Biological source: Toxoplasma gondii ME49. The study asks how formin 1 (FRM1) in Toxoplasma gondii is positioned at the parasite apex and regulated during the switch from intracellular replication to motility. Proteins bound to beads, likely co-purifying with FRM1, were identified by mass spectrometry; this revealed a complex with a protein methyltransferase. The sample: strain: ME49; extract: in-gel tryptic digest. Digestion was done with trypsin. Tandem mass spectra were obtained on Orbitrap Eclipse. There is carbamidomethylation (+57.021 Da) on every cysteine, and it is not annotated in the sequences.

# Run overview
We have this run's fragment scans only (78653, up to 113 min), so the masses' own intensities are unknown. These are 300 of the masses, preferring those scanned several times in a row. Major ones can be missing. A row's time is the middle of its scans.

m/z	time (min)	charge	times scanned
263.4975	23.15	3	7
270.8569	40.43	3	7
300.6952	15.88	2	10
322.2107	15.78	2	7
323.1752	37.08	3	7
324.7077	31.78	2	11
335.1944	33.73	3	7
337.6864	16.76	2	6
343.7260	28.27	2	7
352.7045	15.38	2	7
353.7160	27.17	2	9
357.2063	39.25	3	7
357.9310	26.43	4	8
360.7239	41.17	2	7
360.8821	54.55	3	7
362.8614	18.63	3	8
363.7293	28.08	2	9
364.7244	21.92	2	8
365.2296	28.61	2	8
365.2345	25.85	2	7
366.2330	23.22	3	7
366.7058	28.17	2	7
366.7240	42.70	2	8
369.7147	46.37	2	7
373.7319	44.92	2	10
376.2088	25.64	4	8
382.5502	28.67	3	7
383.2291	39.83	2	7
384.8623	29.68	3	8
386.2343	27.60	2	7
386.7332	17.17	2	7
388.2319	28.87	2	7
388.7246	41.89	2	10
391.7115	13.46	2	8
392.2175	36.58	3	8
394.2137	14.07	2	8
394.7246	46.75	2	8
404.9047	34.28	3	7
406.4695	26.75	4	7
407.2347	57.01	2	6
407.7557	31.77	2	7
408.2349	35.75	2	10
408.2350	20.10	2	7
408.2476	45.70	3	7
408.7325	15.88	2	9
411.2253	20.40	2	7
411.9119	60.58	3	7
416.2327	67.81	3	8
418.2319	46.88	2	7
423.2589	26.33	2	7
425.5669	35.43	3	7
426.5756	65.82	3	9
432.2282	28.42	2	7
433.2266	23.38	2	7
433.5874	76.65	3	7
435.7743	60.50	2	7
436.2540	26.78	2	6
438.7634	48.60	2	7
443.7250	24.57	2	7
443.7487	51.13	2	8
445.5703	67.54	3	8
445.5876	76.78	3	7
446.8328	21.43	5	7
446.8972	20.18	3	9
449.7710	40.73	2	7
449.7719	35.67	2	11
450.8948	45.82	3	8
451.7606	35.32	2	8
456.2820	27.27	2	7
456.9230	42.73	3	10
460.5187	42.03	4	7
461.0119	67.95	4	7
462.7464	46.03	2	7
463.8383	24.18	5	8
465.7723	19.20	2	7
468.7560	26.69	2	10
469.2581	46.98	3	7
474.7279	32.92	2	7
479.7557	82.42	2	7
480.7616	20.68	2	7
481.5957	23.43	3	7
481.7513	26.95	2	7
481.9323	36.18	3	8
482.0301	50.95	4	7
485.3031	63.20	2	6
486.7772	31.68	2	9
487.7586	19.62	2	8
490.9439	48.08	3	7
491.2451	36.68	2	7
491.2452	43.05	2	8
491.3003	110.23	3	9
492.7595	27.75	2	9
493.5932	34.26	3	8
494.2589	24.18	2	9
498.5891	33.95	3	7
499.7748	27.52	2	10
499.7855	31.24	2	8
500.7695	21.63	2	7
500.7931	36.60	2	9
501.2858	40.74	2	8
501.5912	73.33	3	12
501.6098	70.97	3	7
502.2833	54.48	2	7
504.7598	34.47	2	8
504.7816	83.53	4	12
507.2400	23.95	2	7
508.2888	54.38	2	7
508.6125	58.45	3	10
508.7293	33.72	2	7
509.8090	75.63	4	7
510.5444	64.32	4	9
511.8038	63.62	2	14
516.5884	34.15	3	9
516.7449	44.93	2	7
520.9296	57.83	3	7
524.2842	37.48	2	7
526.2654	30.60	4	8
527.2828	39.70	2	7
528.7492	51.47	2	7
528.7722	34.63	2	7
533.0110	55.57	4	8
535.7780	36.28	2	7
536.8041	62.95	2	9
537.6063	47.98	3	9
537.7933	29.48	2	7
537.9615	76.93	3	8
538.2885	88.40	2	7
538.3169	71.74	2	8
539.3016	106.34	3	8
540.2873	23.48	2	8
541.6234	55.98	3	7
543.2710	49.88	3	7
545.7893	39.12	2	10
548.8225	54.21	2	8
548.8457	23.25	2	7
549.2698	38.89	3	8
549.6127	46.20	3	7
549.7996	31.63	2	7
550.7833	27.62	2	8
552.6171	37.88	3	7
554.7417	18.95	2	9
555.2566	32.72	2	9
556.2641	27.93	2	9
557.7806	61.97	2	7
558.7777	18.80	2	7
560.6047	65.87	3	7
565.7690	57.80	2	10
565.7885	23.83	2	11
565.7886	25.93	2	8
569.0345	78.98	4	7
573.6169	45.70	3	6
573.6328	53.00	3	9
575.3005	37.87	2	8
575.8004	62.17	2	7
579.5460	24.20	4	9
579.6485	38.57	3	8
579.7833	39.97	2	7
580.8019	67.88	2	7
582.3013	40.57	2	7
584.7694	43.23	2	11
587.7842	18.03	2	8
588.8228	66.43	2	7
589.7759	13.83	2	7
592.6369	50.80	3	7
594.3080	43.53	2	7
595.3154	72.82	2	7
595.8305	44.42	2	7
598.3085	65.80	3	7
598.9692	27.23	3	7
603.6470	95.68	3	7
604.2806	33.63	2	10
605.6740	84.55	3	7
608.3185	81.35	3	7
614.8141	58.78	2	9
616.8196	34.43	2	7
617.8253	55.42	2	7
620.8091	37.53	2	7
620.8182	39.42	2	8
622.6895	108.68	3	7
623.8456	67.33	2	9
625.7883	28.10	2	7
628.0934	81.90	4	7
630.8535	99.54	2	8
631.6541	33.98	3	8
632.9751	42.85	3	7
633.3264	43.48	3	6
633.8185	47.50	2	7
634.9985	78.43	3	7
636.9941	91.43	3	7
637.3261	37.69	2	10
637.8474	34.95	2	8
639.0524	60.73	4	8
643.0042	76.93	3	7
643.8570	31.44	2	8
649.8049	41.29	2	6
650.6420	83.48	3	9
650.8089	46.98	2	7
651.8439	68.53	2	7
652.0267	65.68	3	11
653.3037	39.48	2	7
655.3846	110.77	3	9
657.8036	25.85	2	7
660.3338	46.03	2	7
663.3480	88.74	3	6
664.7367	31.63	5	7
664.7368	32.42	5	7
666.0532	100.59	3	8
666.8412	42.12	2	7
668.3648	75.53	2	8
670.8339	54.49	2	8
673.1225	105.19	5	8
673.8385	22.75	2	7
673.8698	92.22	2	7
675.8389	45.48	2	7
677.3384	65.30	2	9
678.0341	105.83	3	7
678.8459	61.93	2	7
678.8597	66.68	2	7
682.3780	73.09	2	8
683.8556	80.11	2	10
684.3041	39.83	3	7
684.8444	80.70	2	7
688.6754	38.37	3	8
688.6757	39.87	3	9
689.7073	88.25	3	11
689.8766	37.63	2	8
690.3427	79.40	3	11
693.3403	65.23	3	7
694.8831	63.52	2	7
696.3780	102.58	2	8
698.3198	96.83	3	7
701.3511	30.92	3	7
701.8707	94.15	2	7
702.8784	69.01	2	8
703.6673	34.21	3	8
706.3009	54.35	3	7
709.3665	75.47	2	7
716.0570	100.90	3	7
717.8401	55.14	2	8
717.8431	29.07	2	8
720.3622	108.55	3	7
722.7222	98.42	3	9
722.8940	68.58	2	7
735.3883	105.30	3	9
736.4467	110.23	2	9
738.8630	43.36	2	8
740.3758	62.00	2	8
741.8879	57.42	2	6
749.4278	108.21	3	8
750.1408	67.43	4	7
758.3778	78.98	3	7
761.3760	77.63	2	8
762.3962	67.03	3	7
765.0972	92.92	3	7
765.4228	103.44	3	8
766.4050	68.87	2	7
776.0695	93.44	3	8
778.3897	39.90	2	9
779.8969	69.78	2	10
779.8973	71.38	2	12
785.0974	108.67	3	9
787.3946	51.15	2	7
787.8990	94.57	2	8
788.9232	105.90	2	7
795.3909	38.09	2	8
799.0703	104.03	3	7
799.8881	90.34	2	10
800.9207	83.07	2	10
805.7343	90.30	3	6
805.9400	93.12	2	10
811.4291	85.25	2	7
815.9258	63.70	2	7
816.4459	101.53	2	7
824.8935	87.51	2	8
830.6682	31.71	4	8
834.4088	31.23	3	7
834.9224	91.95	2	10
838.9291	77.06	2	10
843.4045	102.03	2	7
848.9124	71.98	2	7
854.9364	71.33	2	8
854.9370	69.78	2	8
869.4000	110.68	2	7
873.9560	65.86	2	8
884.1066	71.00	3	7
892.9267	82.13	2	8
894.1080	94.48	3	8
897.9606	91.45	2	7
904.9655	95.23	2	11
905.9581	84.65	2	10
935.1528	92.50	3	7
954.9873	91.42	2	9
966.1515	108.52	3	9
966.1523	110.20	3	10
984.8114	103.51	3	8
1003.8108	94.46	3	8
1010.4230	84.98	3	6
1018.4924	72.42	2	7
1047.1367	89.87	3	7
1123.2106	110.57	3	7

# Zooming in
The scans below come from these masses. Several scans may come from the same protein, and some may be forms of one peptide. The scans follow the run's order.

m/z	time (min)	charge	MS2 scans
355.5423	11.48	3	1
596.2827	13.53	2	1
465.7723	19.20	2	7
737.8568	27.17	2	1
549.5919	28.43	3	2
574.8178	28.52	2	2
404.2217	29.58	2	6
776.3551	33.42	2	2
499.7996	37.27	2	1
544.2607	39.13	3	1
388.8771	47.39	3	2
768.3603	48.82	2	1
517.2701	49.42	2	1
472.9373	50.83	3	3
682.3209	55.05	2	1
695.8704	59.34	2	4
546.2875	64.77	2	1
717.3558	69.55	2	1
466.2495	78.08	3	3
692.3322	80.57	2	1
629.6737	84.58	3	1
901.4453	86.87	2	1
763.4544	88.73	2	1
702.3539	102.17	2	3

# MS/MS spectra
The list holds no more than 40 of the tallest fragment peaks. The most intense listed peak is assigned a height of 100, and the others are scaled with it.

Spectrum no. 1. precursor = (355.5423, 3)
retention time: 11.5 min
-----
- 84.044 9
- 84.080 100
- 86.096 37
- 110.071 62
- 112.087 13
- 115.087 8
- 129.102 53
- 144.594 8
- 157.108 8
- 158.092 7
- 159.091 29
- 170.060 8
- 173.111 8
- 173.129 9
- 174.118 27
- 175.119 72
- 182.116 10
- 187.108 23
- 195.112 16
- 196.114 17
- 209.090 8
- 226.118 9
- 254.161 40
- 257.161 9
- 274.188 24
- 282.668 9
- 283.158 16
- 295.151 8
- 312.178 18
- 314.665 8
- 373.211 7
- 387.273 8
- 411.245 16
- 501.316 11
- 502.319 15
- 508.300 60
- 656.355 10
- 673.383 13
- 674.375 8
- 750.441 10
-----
Assignment: KWNKPVHR
How sure: near certain
Source protein: Acyl-CoA:cholesterol acyltransferase alpha ACAT1-alpha (ACAT1A, S8F524)
Fragment matches: imm K-NH3 84.080, imm H 110.071, imm R-NH3 112.087, y1-H2O 157.108, b2²⁺ 158.092, imm W 159.091, y1 175.119, y2-NH3 295.151, y2 312.178, y3 411.245, y4 508.300, y6 750.441

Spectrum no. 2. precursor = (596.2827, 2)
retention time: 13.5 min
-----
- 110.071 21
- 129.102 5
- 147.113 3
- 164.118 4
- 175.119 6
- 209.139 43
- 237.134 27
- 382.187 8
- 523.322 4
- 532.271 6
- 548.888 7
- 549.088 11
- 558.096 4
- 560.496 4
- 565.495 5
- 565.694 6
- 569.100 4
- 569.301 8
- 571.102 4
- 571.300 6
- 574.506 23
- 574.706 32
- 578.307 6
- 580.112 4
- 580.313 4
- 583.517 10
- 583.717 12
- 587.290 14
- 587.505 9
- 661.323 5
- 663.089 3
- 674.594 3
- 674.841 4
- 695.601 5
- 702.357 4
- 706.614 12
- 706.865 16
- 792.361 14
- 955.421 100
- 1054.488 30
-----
Assignment: HVYMETQQR
How sure: near certain
Source protein: Acyl-CoA:cholesterol acyltransferase alpha ACAT1-alpha (ACAT1A, S8F524)
Fragment matches: imm H 110.071, y1 175.119, a2 209.139, b2 237.134, b3-H2O 382.187, y4 532.271, y5 661.323, y6 792.361, y7 955.421, y8 1054.488

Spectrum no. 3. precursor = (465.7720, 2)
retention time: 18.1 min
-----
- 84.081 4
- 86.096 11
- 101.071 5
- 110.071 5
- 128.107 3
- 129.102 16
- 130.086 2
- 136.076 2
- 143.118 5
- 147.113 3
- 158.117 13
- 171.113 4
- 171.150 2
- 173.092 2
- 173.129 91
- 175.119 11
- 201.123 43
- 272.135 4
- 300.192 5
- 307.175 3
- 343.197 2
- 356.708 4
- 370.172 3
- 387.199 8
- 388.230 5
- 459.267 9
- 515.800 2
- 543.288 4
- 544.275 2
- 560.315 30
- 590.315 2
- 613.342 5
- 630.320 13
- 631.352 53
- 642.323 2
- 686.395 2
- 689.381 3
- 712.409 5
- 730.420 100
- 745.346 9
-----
Assignment: TVVATAVNR
How sure: near certain
Source protein: SPRY domain-containing protein (TGME49_293060, A0A125YSA5)
Fragment matches: internal VA-CO 143.118, internal VA 171.113, internal AT 173.092, a2 173.129, y1 175.119, b2 201.123, y2-NH3 272.135, b3 300.192, y6-H2O²⁺ 307.175, internal VATA 343.197, y7-H2O²⁺ 356.708, y3 388.230, y4 459.267, y5-NH3 543.288, y5 560.315, y6-H2O 613.342, y6 631.352, y7-H2O 712.409, y7 730.420

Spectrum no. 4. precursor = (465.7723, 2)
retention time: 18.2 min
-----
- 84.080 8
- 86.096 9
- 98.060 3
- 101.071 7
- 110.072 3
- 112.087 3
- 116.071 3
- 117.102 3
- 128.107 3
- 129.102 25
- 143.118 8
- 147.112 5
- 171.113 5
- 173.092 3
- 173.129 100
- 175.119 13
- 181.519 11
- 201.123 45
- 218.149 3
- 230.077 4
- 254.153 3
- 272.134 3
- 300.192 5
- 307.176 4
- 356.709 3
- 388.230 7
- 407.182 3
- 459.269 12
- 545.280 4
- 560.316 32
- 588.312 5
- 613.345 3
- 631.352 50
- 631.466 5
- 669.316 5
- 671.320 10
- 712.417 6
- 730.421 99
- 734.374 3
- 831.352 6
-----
Same precursor as scan 3 and at about the same time. Shared peaks include scan 3's b2, b3, y1, y3, y4, y5, y6 and y7.
Assignment: TVVATAVNR
How sure: near certain
Source protein: SPRY domain-containing protein (TGME49_293060, A0A125YSA5)
Fragment matches: imm R-NH3 112.087, internal VA-CO 143.118, internal VA 171.113, internal AT 173.092, a2 173.129, y1 175.119, b2 201.123, y2-NH3 272.134, b3 300.192, y6-H2O²⁺ 307.176, y7-H2O²⁺ 356.709, y3 388.230, y4 459.269, y5 560.316, y6-H2O 613.345, y6 631.352, y7-H2O 712.417, y7 730.421

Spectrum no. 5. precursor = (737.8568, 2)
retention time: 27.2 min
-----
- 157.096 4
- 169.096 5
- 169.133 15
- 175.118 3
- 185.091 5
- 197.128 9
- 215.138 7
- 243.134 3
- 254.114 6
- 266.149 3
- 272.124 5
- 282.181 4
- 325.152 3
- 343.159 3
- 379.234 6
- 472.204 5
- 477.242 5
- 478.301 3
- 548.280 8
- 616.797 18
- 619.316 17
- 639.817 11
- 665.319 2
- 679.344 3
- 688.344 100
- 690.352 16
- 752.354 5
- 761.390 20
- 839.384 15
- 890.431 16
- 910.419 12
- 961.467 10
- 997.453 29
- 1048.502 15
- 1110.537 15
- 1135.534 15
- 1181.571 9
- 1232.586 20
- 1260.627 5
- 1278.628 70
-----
Assignment: LEPSSAEAAAAGGSTR
How sure: very likely
Source protein: SPRY domain-containing protein (TGME49_293060, A0A125YSA5)
Fragment matches: y1 175.118, a2 215.138, b2 243.134, internal PSS-H2O 254.114, internal PSS 272.124, internal PSSA 343.159, internal PSSAE 472.204, y5 477.242, y6 548.280, y14²⁺ 616.797, y7 619.316, y8 690.352, y9 761.390, y10 890.431, y11 961.467, y12 1048.502, y13 1135.534, y14 1232.586
Probable second peptide in the scan: VPPALSASSSASASSR, charge 2, m/z 737.88; its peaks: b2 197.128, b5 478.301, y7 665.319, y8 752.354, y9 839.384, y10 910.419, y11 997.453, y12 1110.537, y13 1181.571, y14 1278.628

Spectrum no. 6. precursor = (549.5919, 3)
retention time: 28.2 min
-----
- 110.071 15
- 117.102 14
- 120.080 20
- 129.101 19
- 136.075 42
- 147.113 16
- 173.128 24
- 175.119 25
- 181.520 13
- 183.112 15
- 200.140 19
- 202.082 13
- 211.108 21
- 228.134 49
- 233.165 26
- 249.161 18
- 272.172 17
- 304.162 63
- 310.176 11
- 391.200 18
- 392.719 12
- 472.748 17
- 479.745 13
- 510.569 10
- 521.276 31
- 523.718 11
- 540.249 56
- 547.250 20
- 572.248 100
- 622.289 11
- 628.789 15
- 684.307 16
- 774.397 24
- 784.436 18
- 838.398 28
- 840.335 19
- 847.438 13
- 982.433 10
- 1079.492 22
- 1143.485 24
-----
Assignment: VQYLPSAGM(ox)HGADER
How sure: near certain
Source protein: SPRY domain-containing protein (TGME49_293060, A0A125YSA5)
Fragment matches: imm H 110.071, imm Y 136.075, y1 175.119, a2 200.140, b2-NH3 211.108, b2 228.134, y2 304.162, b3 391.200, y10²⁺ 523.718, y11-CH4SO²⁺ 540.249, y5 547.250, y11²⁺ 572.248, y12²⁺ 628.789, y6 684.307, y10-CH4SO 982.433, y11-CH4SO 1079.492, y11 1143.485

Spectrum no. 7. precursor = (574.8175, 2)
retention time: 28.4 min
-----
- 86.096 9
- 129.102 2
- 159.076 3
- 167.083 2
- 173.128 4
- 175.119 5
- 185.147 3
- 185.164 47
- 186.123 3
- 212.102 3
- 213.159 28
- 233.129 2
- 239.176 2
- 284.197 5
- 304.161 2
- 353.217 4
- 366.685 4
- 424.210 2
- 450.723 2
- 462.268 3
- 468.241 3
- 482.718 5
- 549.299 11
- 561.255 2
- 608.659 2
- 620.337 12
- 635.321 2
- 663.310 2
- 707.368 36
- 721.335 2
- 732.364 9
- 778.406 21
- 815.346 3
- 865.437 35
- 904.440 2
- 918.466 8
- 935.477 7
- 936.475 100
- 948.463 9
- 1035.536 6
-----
Assignment: LVASASASSLSR
How sure: near certain
Source protein: SPRY domain-containing protein (TGME49_293060, A0A125YSA5)
Fragment matches: imm L/I 86.096, internal AS 159.076, y1 175.119, a2 185.164, b2 213.159, b3 284.197, b4-H2O 353.217, y4 462.268, y5 549.299, y6 620.337, y7 707.368, y8 778.406, y9 865.437, y10-H2O 918.466, y10 936.475, y11 1035.536

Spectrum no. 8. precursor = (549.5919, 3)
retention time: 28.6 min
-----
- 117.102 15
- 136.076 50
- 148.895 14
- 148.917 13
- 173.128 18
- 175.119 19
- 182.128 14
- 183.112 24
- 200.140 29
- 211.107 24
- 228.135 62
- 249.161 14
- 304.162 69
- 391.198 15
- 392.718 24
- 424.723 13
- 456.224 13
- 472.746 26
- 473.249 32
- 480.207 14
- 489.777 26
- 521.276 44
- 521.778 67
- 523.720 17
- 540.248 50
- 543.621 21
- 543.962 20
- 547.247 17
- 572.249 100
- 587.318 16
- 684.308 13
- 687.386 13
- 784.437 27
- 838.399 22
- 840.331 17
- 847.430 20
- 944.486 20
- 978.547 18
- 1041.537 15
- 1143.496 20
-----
The same precursor as scan 6 and at about the same time. The peaks in common include that scan's b3, y1, y2, y5, y6, y10²⁺, y11 and y11²⁺.
Assignment: VQYLPSAGM(ox)HGADER
How sure: near certain
Source protein: SPRY domain-containing protein (TGME49_293060, A0A125YSA5)
Fragment matches: imm Y 136.076, y1 175.119, a2 200.140, b2-NH3 211.107, b2 228.135, y2 304.162, b3 391.198, y9²⁺ 480.207, y10²⁺ 523.720, y11-CH4SO²⁺ 540.248, y5 547.247, y11²⁺ 572.249, y6 684.308, y11 1143.496

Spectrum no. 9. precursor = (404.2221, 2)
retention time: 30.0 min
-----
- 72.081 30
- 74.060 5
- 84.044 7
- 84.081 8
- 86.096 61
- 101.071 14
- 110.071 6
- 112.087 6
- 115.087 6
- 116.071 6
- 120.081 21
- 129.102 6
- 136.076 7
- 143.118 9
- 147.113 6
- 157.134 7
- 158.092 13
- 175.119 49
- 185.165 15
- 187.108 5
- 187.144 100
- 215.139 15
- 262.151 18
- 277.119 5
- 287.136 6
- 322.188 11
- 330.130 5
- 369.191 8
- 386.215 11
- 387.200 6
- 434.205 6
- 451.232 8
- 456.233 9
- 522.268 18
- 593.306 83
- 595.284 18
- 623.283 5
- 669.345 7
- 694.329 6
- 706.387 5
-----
Assignment: TLAAFER
How sure: near certain
Source protein: SPRY domain-containing protein (TGME49_293060, A0A125YSA5)
Fragment matches: a1 74.060, imm E-H2O 84.044, imm L/I 86.096, imm R-NH3 112.087, imm F 120.081, y1-NH3 158.092, y1 175.119, a2 187.144, b2 215.139, internal FE 277.119, y2-NH3 287.136, y3-NH3 434.205, y3 451.232, y4 522.268, y5 593.306, y6 706.387

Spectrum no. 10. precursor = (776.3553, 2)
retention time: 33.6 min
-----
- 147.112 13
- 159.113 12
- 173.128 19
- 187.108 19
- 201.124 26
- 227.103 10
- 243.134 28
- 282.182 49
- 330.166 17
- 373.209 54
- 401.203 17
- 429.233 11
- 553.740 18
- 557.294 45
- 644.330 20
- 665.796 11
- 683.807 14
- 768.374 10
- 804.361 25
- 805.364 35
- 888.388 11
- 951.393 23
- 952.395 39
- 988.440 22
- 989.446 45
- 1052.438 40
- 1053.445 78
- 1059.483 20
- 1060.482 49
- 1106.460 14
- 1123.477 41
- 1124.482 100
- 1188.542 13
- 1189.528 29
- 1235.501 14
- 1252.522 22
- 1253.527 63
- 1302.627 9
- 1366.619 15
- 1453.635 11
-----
Assignment: VSLEATM(ox)CSPSPEK
How sure: near certain
Source protein: Acyl-CoA:cholesterol acyltransferase alpha ACAT1-alpha (ACAT1A, S8F524)
Fragment matches: y1 147.112, a2 159.113, b2 187.108, b3-H2O 282.182, internal SLE 330.166, y3 373.209, internal SLEA 401.203, b4 429.233, y5 557.294, y6 644.330, y7 804.361, y8 951.393, y9-CH4SO 988.440, y9 1052.438, y10-CH4SO 1059.483, y10-NH3 1106.460, y10 1123.477, y11-NH3 1235.501, y11 1252.522

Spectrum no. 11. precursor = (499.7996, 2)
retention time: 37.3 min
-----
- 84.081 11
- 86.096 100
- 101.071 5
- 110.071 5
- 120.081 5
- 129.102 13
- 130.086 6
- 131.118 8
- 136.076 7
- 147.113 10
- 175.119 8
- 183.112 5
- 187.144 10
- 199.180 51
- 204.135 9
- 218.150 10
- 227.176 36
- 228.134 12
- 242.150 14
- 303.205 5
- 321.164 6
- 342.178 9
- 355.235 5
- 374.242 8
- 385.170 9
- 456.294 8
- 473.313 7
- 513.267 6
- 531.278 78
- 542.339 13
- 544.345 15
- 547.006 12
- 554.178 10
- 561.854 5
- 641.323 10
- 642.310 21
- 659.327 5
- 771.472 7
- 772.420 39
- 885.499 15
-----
Assignment: LLLQPSEAK
How sure: near certain
Source protein: SPRY domain-containing protein (TGME49_293060, A0A125YSA5)
Fragment matches: imm K-NH3 84.081, imm L/I 86.096, imm Q 101.071, y1-H2O 129.102, y1-NH3 130.086, y1 147.113, a2 199.180, y2 218.150, b2 227.176, internal LQ 242.150, y6-H2O²⁺ 321.164, internal LLQ 355.235, internal PSEA 385.170, y5-H2O 513.267, y5 531.278, y6-H2O 641.323, y6-NH3 642.310, y7 772.420, y8 885.499

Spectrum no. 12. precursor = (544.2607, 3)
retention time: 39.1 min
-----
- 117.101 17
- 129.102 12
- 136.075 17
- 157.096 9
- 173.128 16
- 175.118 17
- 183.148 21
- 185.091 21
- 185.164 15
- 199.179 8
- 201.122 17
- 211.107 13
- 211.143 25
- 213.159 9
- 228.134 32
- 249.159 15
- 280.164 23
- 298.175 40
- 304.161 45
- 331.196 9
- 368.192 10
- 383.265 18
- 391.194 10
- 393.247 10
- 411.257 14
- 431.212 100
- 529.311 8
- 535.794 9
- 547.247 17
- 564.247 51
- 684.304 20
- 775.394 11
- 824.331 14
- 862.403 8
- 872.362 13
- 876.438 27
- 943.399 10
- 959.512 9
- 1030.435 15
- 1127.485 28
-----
Against scan 6, the neutral mass is about 15.99 Da lighter. Shared peaks include scan 6's b2, b3, y1, y2, y5 and y6. Moved by the same mass, divided by the ion's charge: that scan's y11 to 1127.485, y11²⁺ to 564.247.
Assignment: VQYLPSAGMHGADER
How sure: near certain
Source protein: SPRY domain-containing protein (TGME49_293060, A0A125YSA5)
Fragment matches: imm Y 136.075, y1 175.118, b2-NH3 211.107, b2 228.134, internal LPS-H2O 280.164, internal LPS 298.175, y2 304.161, b3 391.194, y5 547.247, y11²⁺ 564.247, y6 684.304, y8 872.362, y9 943.399, y10 1030.435, y11 1127.485

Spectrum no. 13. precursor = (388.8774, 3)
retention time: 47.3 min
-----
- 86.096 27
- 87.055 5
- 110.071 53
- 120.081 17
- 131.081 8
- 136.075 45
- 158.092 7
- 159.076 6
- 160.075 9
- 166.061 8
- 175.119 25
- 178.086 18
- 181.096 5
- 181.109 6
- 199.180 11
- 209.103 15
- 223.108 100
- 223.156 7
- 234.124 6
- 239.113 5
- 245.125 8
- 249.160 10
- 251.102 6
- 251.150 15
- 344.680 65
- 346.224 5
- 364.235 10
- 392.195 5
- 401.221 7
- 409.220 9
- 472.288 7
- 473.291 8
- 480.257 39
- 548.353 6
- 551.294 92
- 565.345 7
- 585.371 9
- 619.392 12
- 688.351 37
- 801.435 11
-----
Assignment: SYLLHAAFSR
How sure: near certain
Source protein: SPRY domain-containing protein (TGME49_293060, A0A125YSA5)
Fragment matches: imm L/I 86.096, imm H 110.071, imm F 120.081, imm Y 136.075, y1-NH3 158.092, y1 175.119, internal HA-CO 181.109, internal HA 209.103, a2 223.108, internal LH-CO 223.156, y2-NH3 245.125, b2 251.102, internal LH 251.150, y6²⁺ 344.680, internal LLH 364.235, y3-NH3 392.195, y7²⁺ 401.221, y3 409.220, y4 480.257, y5 551.294, y6 688.351, y7 801.435

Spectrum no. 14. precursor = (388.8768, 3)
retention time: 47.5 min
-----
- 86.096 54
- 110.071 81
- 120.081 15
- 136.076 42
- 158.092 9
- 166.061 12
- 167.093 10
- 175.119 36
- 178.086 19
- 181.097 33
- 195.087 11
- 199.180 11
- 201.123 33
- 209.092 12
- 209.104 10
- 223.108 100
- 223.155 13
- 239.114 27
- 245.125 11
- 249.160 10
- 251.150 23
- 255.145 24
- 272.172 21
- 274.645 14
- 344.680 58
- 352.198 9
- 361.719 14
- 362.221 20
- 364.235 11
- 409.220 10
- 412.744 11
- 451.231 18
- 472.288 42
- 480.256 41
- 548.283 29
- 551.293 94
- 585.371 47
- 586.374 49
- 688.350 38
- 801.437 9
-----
Same precursor as scan 13 and at about the same time. Shared peaks include that scan's y1, y3, y4, y5, y6, y6²⁺ and y7.
Assignment: SYLLHAAFSR
How sure: near certain
Source protein: SPRY domain-containing protein (TGME49_293060, A0A125YSA5)
Fragment matches: imm L/I 86.096, imm H 110.071, imm F 120.081, imm Y 136.076, y1-NH3 158.092, y1 175.119, internal HA 209.104, a2 223.108, internal LH-CO 223.155, y2-NH3 245.125, internal LH 251.150, y6²⁺ 344.680, internal LLH 364.235, y3 409.220, y4 480.256, y5 551.293, y6 688.350, y7 801.437

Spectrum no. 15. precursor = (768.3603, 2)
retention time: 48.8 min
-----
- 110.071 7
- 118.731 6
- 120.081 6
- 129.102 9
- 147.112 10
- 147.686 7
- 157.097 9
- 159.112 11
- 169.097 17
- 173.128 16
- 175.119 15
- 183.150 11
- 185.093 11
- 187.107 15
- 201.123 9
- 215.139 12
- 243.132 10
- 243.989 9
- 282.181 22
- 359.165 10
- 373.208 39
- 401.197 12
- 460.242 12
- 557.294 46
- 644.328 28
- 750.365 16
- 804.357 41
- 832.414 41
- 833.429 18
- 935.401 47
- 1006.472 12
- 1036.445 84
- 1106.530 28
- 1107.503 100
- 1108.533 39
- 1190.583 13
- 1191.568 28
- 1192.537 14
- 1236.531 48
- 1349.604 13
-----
Relative to scan 10, this peptide measures about 15.99 Da lighter. Recurring here: scan 10's b2, y1, y3, y5, y6 and y7. Shifted by that mass: that scan's y8 to 935.401, y9 to 1036.445, y10 to 1107.503, y11 to 1236.531.
Assignment: VSLEATMCSPSPEK
How sure: near certain
Source protein: Acyl-CoA:cholesterol acyltransferase alpha ACAT1-alpha (ACAT1A, S8F524)
Fragment matches: y1-H2O 129.102, y1 147.112, internal SP-CO 157.097, a2 159.112, b2-H2O 169.097, internal SL-CO 173.128, internal SP 185.093, b2 187.107, internal SL 201.123, internal LE-CO 215.139, internal LE 243.132, b3-H2O 282.181, y3 373.208, y4 460.242, y5 557.294, y6 644.328, y7 804.357, y8 935.401, y9 1036.445, y10 1107.503, y11 1236.531, y12 1349.604

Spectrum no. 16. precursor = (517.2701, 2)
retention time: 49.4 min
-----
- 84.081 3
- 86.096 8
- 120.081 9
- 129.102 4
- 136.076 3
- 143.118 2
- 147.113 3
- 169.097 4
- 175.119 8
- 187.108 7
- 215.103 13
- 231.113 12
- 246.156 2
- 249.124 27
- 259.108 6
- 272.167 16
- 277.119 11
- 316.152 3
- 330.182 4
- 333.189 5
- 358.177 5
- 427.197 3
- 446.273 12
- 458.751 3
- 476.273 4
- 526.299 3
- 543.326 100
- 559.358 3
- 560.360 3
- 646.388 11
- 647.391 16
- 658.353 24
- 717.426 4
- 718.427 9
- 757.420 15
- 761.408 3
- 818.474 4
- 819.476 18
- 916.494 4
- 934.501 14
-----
Assignment: EFVDPSLAR
How sure: near certain
Source protein: Acyl-CoA:cholesterol acyltransferase alpha ACAT1-alpha (ACAT1A, S8F524)
Fragment matches: imm L/I 86.096, imm F 120.081, y1 175.119, internal VD-CO 187.108, internal VD 215.103, y2 246.156, a2 249.124, b2-H2O 259.108, y5²⁺ 272.167, b2 277.119, b3-H2O 358.177, y4 446.273, y5-NH3 526.299, y5 543.326, y6 658.353, y7 757.420

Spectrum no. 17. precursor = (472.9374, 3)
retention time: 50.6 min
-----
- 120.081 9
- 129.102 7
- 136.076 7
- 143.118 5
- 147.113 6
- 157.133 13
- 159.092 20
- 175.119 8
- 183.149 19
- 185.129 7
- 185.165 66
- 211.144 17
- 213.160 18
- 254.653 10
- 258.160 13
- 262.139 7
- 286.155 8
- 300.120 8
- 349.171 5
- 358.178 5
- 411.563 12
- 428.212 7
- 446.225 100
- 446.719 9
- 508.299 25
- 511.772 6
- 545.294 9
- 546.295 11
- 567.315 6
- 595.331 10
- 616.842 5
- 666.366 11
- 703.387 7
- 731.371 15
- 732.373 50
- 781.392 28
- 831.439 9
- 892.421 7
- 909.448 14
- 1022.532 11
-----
Assignment: IAPLLQDASPHVR
How sure: near certain
Source protein: SPRY domain-containing protein (TGME49_293060, A0A125YSA5)
Fragment matches: a2 157.133, y1 175.119, internal PL-CO 183.149, b2 185.129, internal PL 211.144, y4²⁺ 254.653, y11³⁺ 411.563, internal LQDA 428.212, y8-H2O²⁺ 446.225, y8-NH3²⁺ 446.719, y4 508.299, y9²⁺ 511.772, internal PLLQD 567.315, y5 595.331, y11²⁺ 616.842, y6 666.366, y7 781.392, y8-NH3 892.421, y8 909.448, y9 1022.532

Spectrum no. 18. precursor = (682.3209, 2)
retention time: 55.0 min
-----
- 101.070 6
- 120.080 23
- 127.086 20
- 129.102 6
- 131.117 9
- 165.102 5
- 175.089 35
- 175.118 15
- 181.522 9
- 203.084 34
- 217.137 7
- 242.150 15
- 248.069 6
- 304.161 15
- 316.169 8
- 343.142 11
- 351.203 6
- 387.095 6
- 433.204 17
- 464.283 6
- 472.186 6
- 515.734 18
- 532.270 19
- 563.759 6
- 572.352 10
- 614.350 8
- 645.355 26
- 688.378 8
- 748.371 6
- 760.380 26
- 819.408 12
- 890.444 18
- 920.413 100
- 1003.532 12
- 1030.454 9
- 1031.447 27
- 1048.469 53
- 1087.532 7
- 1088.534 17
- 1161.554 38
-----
Assignment: AMLQCDLVEER
How sure: near certain
Source protein: SPRY domain-containing protein (TGME49_293060, A0A125YSA5)
Fragment matches: imm Q 101.070, a2 175.089, y1 175.118, b2 203.084, internal LQ 242.150, y2 304.161, b3 316.169, y3 433.204, y8-H2O²⁺ 515.734, y4 532.270, y5 645.355, y6 760.380, y7 920.413, y8-H2O 1030.454, y8-NH3 1031.447, y8 1048.469, y9 1161.554

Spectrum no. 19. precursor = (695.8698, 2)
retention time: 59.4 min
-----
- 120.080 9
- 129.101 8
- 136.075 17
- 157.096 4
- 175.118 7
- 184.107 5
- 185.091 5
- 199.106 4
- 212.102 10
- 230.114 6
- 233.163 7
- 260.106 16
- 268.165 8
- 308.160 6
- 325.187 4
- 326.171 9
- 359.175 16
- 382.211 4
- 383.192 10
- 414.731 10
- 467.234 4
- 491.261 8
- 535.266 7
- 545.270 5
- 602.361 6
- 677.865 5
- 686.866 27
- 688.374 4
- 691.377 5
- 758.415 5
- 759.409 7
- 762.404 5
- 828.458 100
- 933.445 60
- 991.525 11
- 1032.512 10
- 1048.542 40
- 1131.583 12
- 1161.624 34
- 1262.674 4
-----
Assignment: QTLGYPENVTLR
How sure: near certain
Source protein: Acyl-CoA:cholesterol acyltransferase alpha ACAT1-alpha (ACAT1A, S8F524)
Fragment matches: imm Y 136.075, y1 175.118, b2-H2O 212.102, b2 230.114, b3-H2O 325.187, b3-NH3 326.171, b4-H2O 382.211, b4-NH3 383.192, y7²⁺ 414.731, b5-H2O 545.270, y5 602.361, precursor-H2O²⁺ 686.866, y7 828.458, y8 991.525, y9 1048.542, y10 1161.624, y11 1262.674

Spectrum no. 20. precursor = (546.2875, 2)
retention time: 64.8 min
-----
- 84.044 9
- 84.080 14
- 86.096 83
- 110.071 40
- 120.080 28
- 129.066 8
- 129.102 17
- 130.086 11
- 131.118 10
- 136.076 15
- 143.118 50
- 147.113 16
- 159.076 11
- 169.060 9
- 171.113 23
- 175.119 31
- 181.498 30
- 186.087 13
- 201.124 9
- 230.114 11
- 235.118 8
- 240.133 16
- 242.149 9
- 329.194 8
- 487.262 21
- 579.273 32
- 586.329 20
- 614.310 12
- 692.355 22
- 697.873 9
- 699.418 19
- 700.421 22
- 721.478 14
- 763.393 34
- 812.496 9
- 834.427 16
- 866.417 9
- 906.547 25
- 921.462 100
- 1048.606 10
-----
Assignment: AVSAAISWMR
How sure: near certain
Source protein: SPRY domain-containing protein (TGME49_293060, A0A125YSA5)
Fragment matches: imm L/I 86.096, a2 143.118, internal SA 159.076, b2 171.113, y1 175.119, internal IS 201.124, internal SAA 230.114, b3-H2O 240.133, y4 579.273, y5 692.355, y6 763.393, y7 834.427, y8 921.462

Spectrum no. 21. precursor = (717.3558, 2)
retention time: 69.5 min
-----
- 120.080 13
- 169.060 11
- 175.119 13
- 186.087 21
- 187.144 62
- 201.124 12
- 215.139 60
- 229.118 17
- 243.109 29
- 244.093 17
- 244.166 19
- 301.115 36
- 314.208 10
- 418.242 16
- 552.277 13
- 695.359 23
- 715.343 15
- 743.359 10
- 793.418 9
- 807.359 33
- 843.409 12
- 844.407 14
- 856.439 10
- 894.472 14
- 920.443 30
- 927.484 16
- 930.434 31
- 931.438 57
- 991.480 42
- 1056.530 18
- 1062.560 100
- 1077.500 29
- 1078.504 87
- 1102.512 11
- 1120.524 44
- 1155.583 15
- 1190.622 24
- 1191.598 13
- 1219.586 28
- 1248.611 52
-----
Assignment: DQGAPATFLDGVSR
How sure: near certain
Source protein: SPRY domain-containing protein (TGME49_293060, A0A125YSA5)
Fragment matches: imm F 120.080, y1 175.119, b2 244.093, b3 301.115, y4 418.242, y7 793.418, y8 894.472, y10 1062.560, y12 1190.622
Probable second peptide in the scan: TLVEALDTM(ox)EAPK, charge 2, m/z 717.36; its peaks: b2 215.139, y2 244.166, b3 314.208, y7 807.359, y8 920.443, y9 991.480, y10 1120.524, y11 1219.586

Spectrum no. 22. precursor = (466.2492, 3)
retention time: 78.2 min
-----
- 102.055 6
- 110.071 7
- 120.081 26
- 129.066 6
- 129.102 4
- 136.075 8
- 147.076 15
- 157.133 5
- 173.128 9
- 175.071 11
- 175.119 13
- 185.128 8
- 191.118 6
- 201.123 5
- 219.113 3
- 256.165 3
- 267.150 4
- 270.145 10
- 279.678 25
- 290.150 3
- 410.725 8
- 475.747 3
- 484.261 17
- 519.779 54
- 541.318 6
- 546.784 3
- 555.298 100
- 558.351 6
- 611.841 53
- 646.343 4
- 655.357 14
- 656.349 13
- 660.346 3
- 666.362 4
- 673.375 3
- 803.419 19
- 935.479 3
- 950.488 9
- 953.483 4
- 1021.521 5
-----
Assignment: SSLAAFFDLNRR
How sure: near certain
Source protein: SPRY domain-containing protein (TGME49_293060, A0A125YSA5)
Fragment matches: imm F 120.081, a2 147.076, internal LA-CO 157.133, internal SL-CO 173.128, b2 175.071, y1 175.119, internal LA 185.128, internal AF-CO 191.118, internal SL 201.123, internal AF 219.113, internal LAA 256.165, b3-H2O 270.145, y4²⁺ 279.678, internal AAF 290.150, y6²⁺ 410.725, y7-NH3²⁺ 475.747, y7²⁺ 484.261, y8²⁺ 519.779, y4-NH3 541.318, y9-NH3²⁺ 546.784, y9²⁺ 555.298, y4 558.351, y10²⁺ 611.841, y11²⁺ 655.357, y5-NH3 656.349, y5 673.375, y6-NH3 803.419, y7-NH3 950.488, y8-NH3 1021.521

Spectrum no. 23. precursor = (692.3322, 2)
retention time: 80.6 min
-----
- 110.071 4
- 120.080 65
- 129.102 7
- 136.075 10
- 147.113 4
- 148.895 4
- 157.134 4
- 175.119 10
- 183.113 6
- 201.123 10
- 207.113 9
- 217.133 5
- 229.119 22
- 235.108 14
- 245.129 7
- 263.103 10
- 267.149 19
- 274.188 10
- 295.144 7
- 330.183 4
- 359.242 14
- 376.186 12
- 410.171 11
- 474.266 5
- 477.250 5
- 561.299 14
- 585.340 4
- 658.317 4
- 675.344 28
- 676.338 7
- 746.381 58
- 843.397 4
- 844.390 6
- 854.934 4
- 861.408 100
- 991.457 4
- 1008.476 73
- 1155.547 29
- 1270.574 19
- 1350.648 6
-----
Assignment: LDFFDANSDLAR
How sure: near certain
Source protein: Acyl-CoA:cholesterol acyltransferase alpha ACAT1-alpha (ACAT1A, S8F524)
Fragment matches: imm F 120.080, y1 175.119, a2 201.123, b2 229.119, internal DF-CO 235.108, internal DF 263.103, internal FF-CO 267.149, internal FF 295.144, y3 359.242, b3 376.186, internal DFF 410.171, y4 474.266, y5 561.299, y6-NH3 658.317, y6 675.344, y7 746.381, y8-H2O 843.397, y8 861.408, y9-NH3 991.457, y9 1008.476, y10 1155.547, y11 1270.574

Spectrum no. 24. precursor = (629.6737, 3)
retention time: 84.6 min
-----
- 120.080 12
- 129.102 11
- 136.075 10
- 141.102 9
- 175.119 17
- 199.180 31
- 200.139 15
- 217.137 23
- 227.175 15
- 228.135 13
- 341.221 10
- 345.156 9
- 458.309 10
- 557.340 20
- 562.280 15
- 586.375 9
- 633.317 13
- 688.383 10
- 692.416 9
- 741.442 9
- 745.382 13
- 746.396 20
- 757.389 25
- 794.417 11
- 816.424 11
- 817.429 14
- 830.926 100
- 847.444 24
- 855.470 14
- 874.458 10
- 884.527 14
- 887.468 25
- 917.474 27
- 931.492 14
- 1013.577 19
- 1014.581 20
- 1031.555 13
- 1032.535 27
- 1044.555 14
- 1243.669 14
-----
Assignment: LLFWRPSSGPLALNCR
How sure: near certain
Source protein: SPRY domain-containing protein (TGME49_293060, A0A125YSA5)
Fragment matches: imm F 120.080, y1 175.119, a2 199.180, internal LN-CO 200.139, b2 227.175, internal LN 228.135, y4 562.280, y5 633.317, y6 746.396, y13²⁺ 757.389, y14²⁺ 830.926, y15²⁺ 887.468, b9 1044.555

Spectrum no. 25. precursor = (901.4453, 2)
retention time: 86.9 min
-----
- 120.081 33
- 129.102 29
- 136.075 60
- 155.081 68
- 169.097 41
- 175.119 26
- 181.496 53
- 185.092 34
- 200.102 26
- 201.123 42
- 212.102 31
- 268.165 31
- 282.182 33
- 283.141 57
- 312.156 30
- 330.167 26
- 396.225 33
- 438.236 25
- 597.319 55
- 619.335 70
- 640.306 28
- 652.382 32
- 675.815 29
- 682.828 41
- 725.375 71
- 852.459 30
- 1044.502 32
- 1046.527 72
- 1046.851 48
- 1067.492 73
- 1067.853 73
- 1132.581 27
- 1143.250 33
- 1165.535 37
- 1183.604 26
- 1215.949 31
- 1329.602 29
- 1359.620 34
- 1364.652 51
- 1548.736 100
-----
Assignment: GPVPSPSLFCYPPPMR
How sure: very likely
Source protein: SPRY domain-containing protein (TGME49_293060, A0A125YSA5)
Fragment matches: imm F 120.081, imm Y 136.075, b2 155.081, y1 175.119, b5 438.236, y5 597.319, y11²⁺ 682.828, y8 1067.492, y11 1364.652, y13 1548.736

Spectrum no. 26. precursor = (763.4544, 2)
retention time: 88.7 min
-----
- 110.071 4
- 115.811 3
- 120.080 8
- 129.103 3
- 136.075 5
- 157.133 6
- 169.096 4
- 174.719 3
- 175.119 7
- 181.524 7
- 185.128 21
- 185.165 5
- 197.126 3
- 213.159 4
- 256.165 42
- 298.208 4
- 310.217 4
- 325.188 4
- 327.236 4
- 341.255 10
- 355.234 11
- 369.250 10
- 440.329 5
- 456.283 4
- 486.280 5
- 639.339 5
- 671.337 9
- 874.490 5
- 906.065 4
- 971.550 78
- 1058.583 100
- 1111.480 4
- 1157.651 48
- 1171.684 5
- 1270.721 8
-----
Assignment: LAALVSPASLTEVVR
How sure: near certain
Source protein: SPRY domain-containing protein (TGME49_293060, A0A125YSA5)
Fragment matches: a2 157.133, internal PA 169.096, y1 175.119, b2 185.128, internal LV-CO 185.165, internal LV 213.159, b3 256.165, a4 341.255, internal AALV 355.234, b4 369.250, y9²⁺ 486.280, y8 874.490, y9 971.550, y10 1058.583, y11 1157.651

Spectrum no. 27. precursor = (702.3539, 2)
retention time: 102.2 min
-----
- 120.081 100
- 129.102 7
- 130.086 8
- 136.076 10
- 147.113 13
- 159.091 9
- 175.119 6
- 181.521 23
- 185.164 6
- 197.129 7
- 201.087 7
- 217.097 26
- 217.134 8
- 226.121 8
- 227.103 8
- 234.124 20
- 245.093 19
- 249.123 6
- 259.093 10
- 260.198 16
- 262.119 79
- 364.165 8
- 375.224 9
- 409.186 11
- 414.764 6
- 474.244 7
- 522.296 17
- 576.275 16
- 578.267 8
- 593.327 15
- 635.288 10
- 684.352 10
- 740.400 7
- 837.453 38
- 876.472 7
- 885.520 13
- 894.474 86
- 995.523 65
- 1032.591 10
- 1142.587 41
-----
Assignment: FNFTGPFAFDLK
How sure: near certain
Source protein: SPRY domain-containing protein (TGME49_293060, A0A125YSA5)
Fragment matches: imm F 120.081, y1-H2O 129.102, y1-NH3 130.086, y1 147.113, a2 234.124, b2-NH3 245.093, internal FT 249.123, y2 260.198, b2 262.119, y3 375.224, b3 409.186, y4 522.296, y5 593.327, y6 740.400, y7 837.453, y8 894.474, y9 995.523, y10 1142.587

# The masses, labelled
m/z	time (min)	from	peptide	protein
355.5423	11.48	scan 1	KWNKPVHR	ACAT1A
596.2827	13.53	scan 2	HVYMETQQR	ACAT1A
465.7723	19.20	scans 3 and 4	TVVATAVNR	SPRY domain-containing protein (A0A125YSA5)
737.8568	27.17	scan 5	LEPSSAEAAAAGGSTR	SPRY domain-containing protein (A0A125YSA5)
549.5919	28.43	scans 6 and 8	VQYLPSAGM(ox)HGADER	SPRY domain-containing protein (A0A125YSA5)
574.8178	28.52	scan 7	LVASASASSLSR	SPRY domain-containing protein (A0A125YSA5)
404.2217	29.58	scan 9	TLAAFER	SPRY domain-containing protein (A0A125YSA5)
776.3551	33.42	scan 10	VSLEATM(ox)CSPSPEK	ACAT1A
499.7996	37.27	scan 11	LLLQPSEAK	SPRY domain-containing protein (A0A125YSA5)
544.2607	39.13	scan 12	VQYLPSAGMHGADER	SPRY domain-containing protein (A0A125YSA5)
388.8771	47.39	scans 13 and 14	SYLLHAAFSR	SPRY domain-containing protein (A0A125YSA5)
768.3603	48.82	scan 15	VSLEATMCSPSPEK	ACAT1A
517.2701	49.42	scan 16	EFVDPSLAR	ACAT1A
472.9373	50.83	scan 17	IAPLLQDASPHVR	SPRY domain-containing protein (A0A125YSA5)
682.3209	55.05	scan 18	AMLQCDLVEER	SPRY domain-containing protein (A0A125YSA5)
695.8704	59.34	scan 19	QTLGYPENVTLR	ACAT1A
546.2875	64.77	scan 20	AVSAAISWMR	SPRY domain-containing protein (A0A125YSA5)
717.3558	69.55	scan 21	DQGAPATFLDGVSR	SPRY domain-containing protein (A0A125YSA5)
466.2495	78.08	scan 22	SSLAAFFDLNRR	SPRY domain-containing protein (A0A125YSA5)
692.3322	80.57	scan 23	LDFFDANSDLAR	ACAT1A
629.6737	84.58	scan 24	LLFWRPSSGPLALNCR	SPRY domain-containing protein (A0A125YSA5)
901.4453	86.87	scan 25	GPVPSPSLFCYPPPMR	SPRY domain-containing protein (A0A125YSA5)
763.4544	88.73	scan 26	LAALVSPASLTEVVR	SPRY domain-containing protein (A0A125YSA5)
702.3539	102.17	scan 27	FNFTGPFAFDLK	SPRY domain-containing protein (A0A125YSA5)

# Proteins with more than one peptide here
- Scans 1, 2, 10, 15, 16, 19 and 23: 6 peptides of Acyl-CoA:cholesterol acyltransferase alpha ACAT1-alpha (ACAT1A, S8F524). These scans cover residues 116-129, 233-244, 275-283, 385-396, 515-522 and 527-535 of its 635 residues.
- Scans 3, 4, 5, 6, 7, 8, 9, 11, 12, 13, 14, 17, 18, 20, 21, 22, 24, 25, 26 and 27: 16 peptides of SPRY domain-containing protein (TGME49_293060, A0A125YSA5). These scans cover residues 37-66, 155-166, 215-229, 232-254, 267-298, 432-447, 587-596, 599-611, 629-649 and 686-710 of its 740 residues.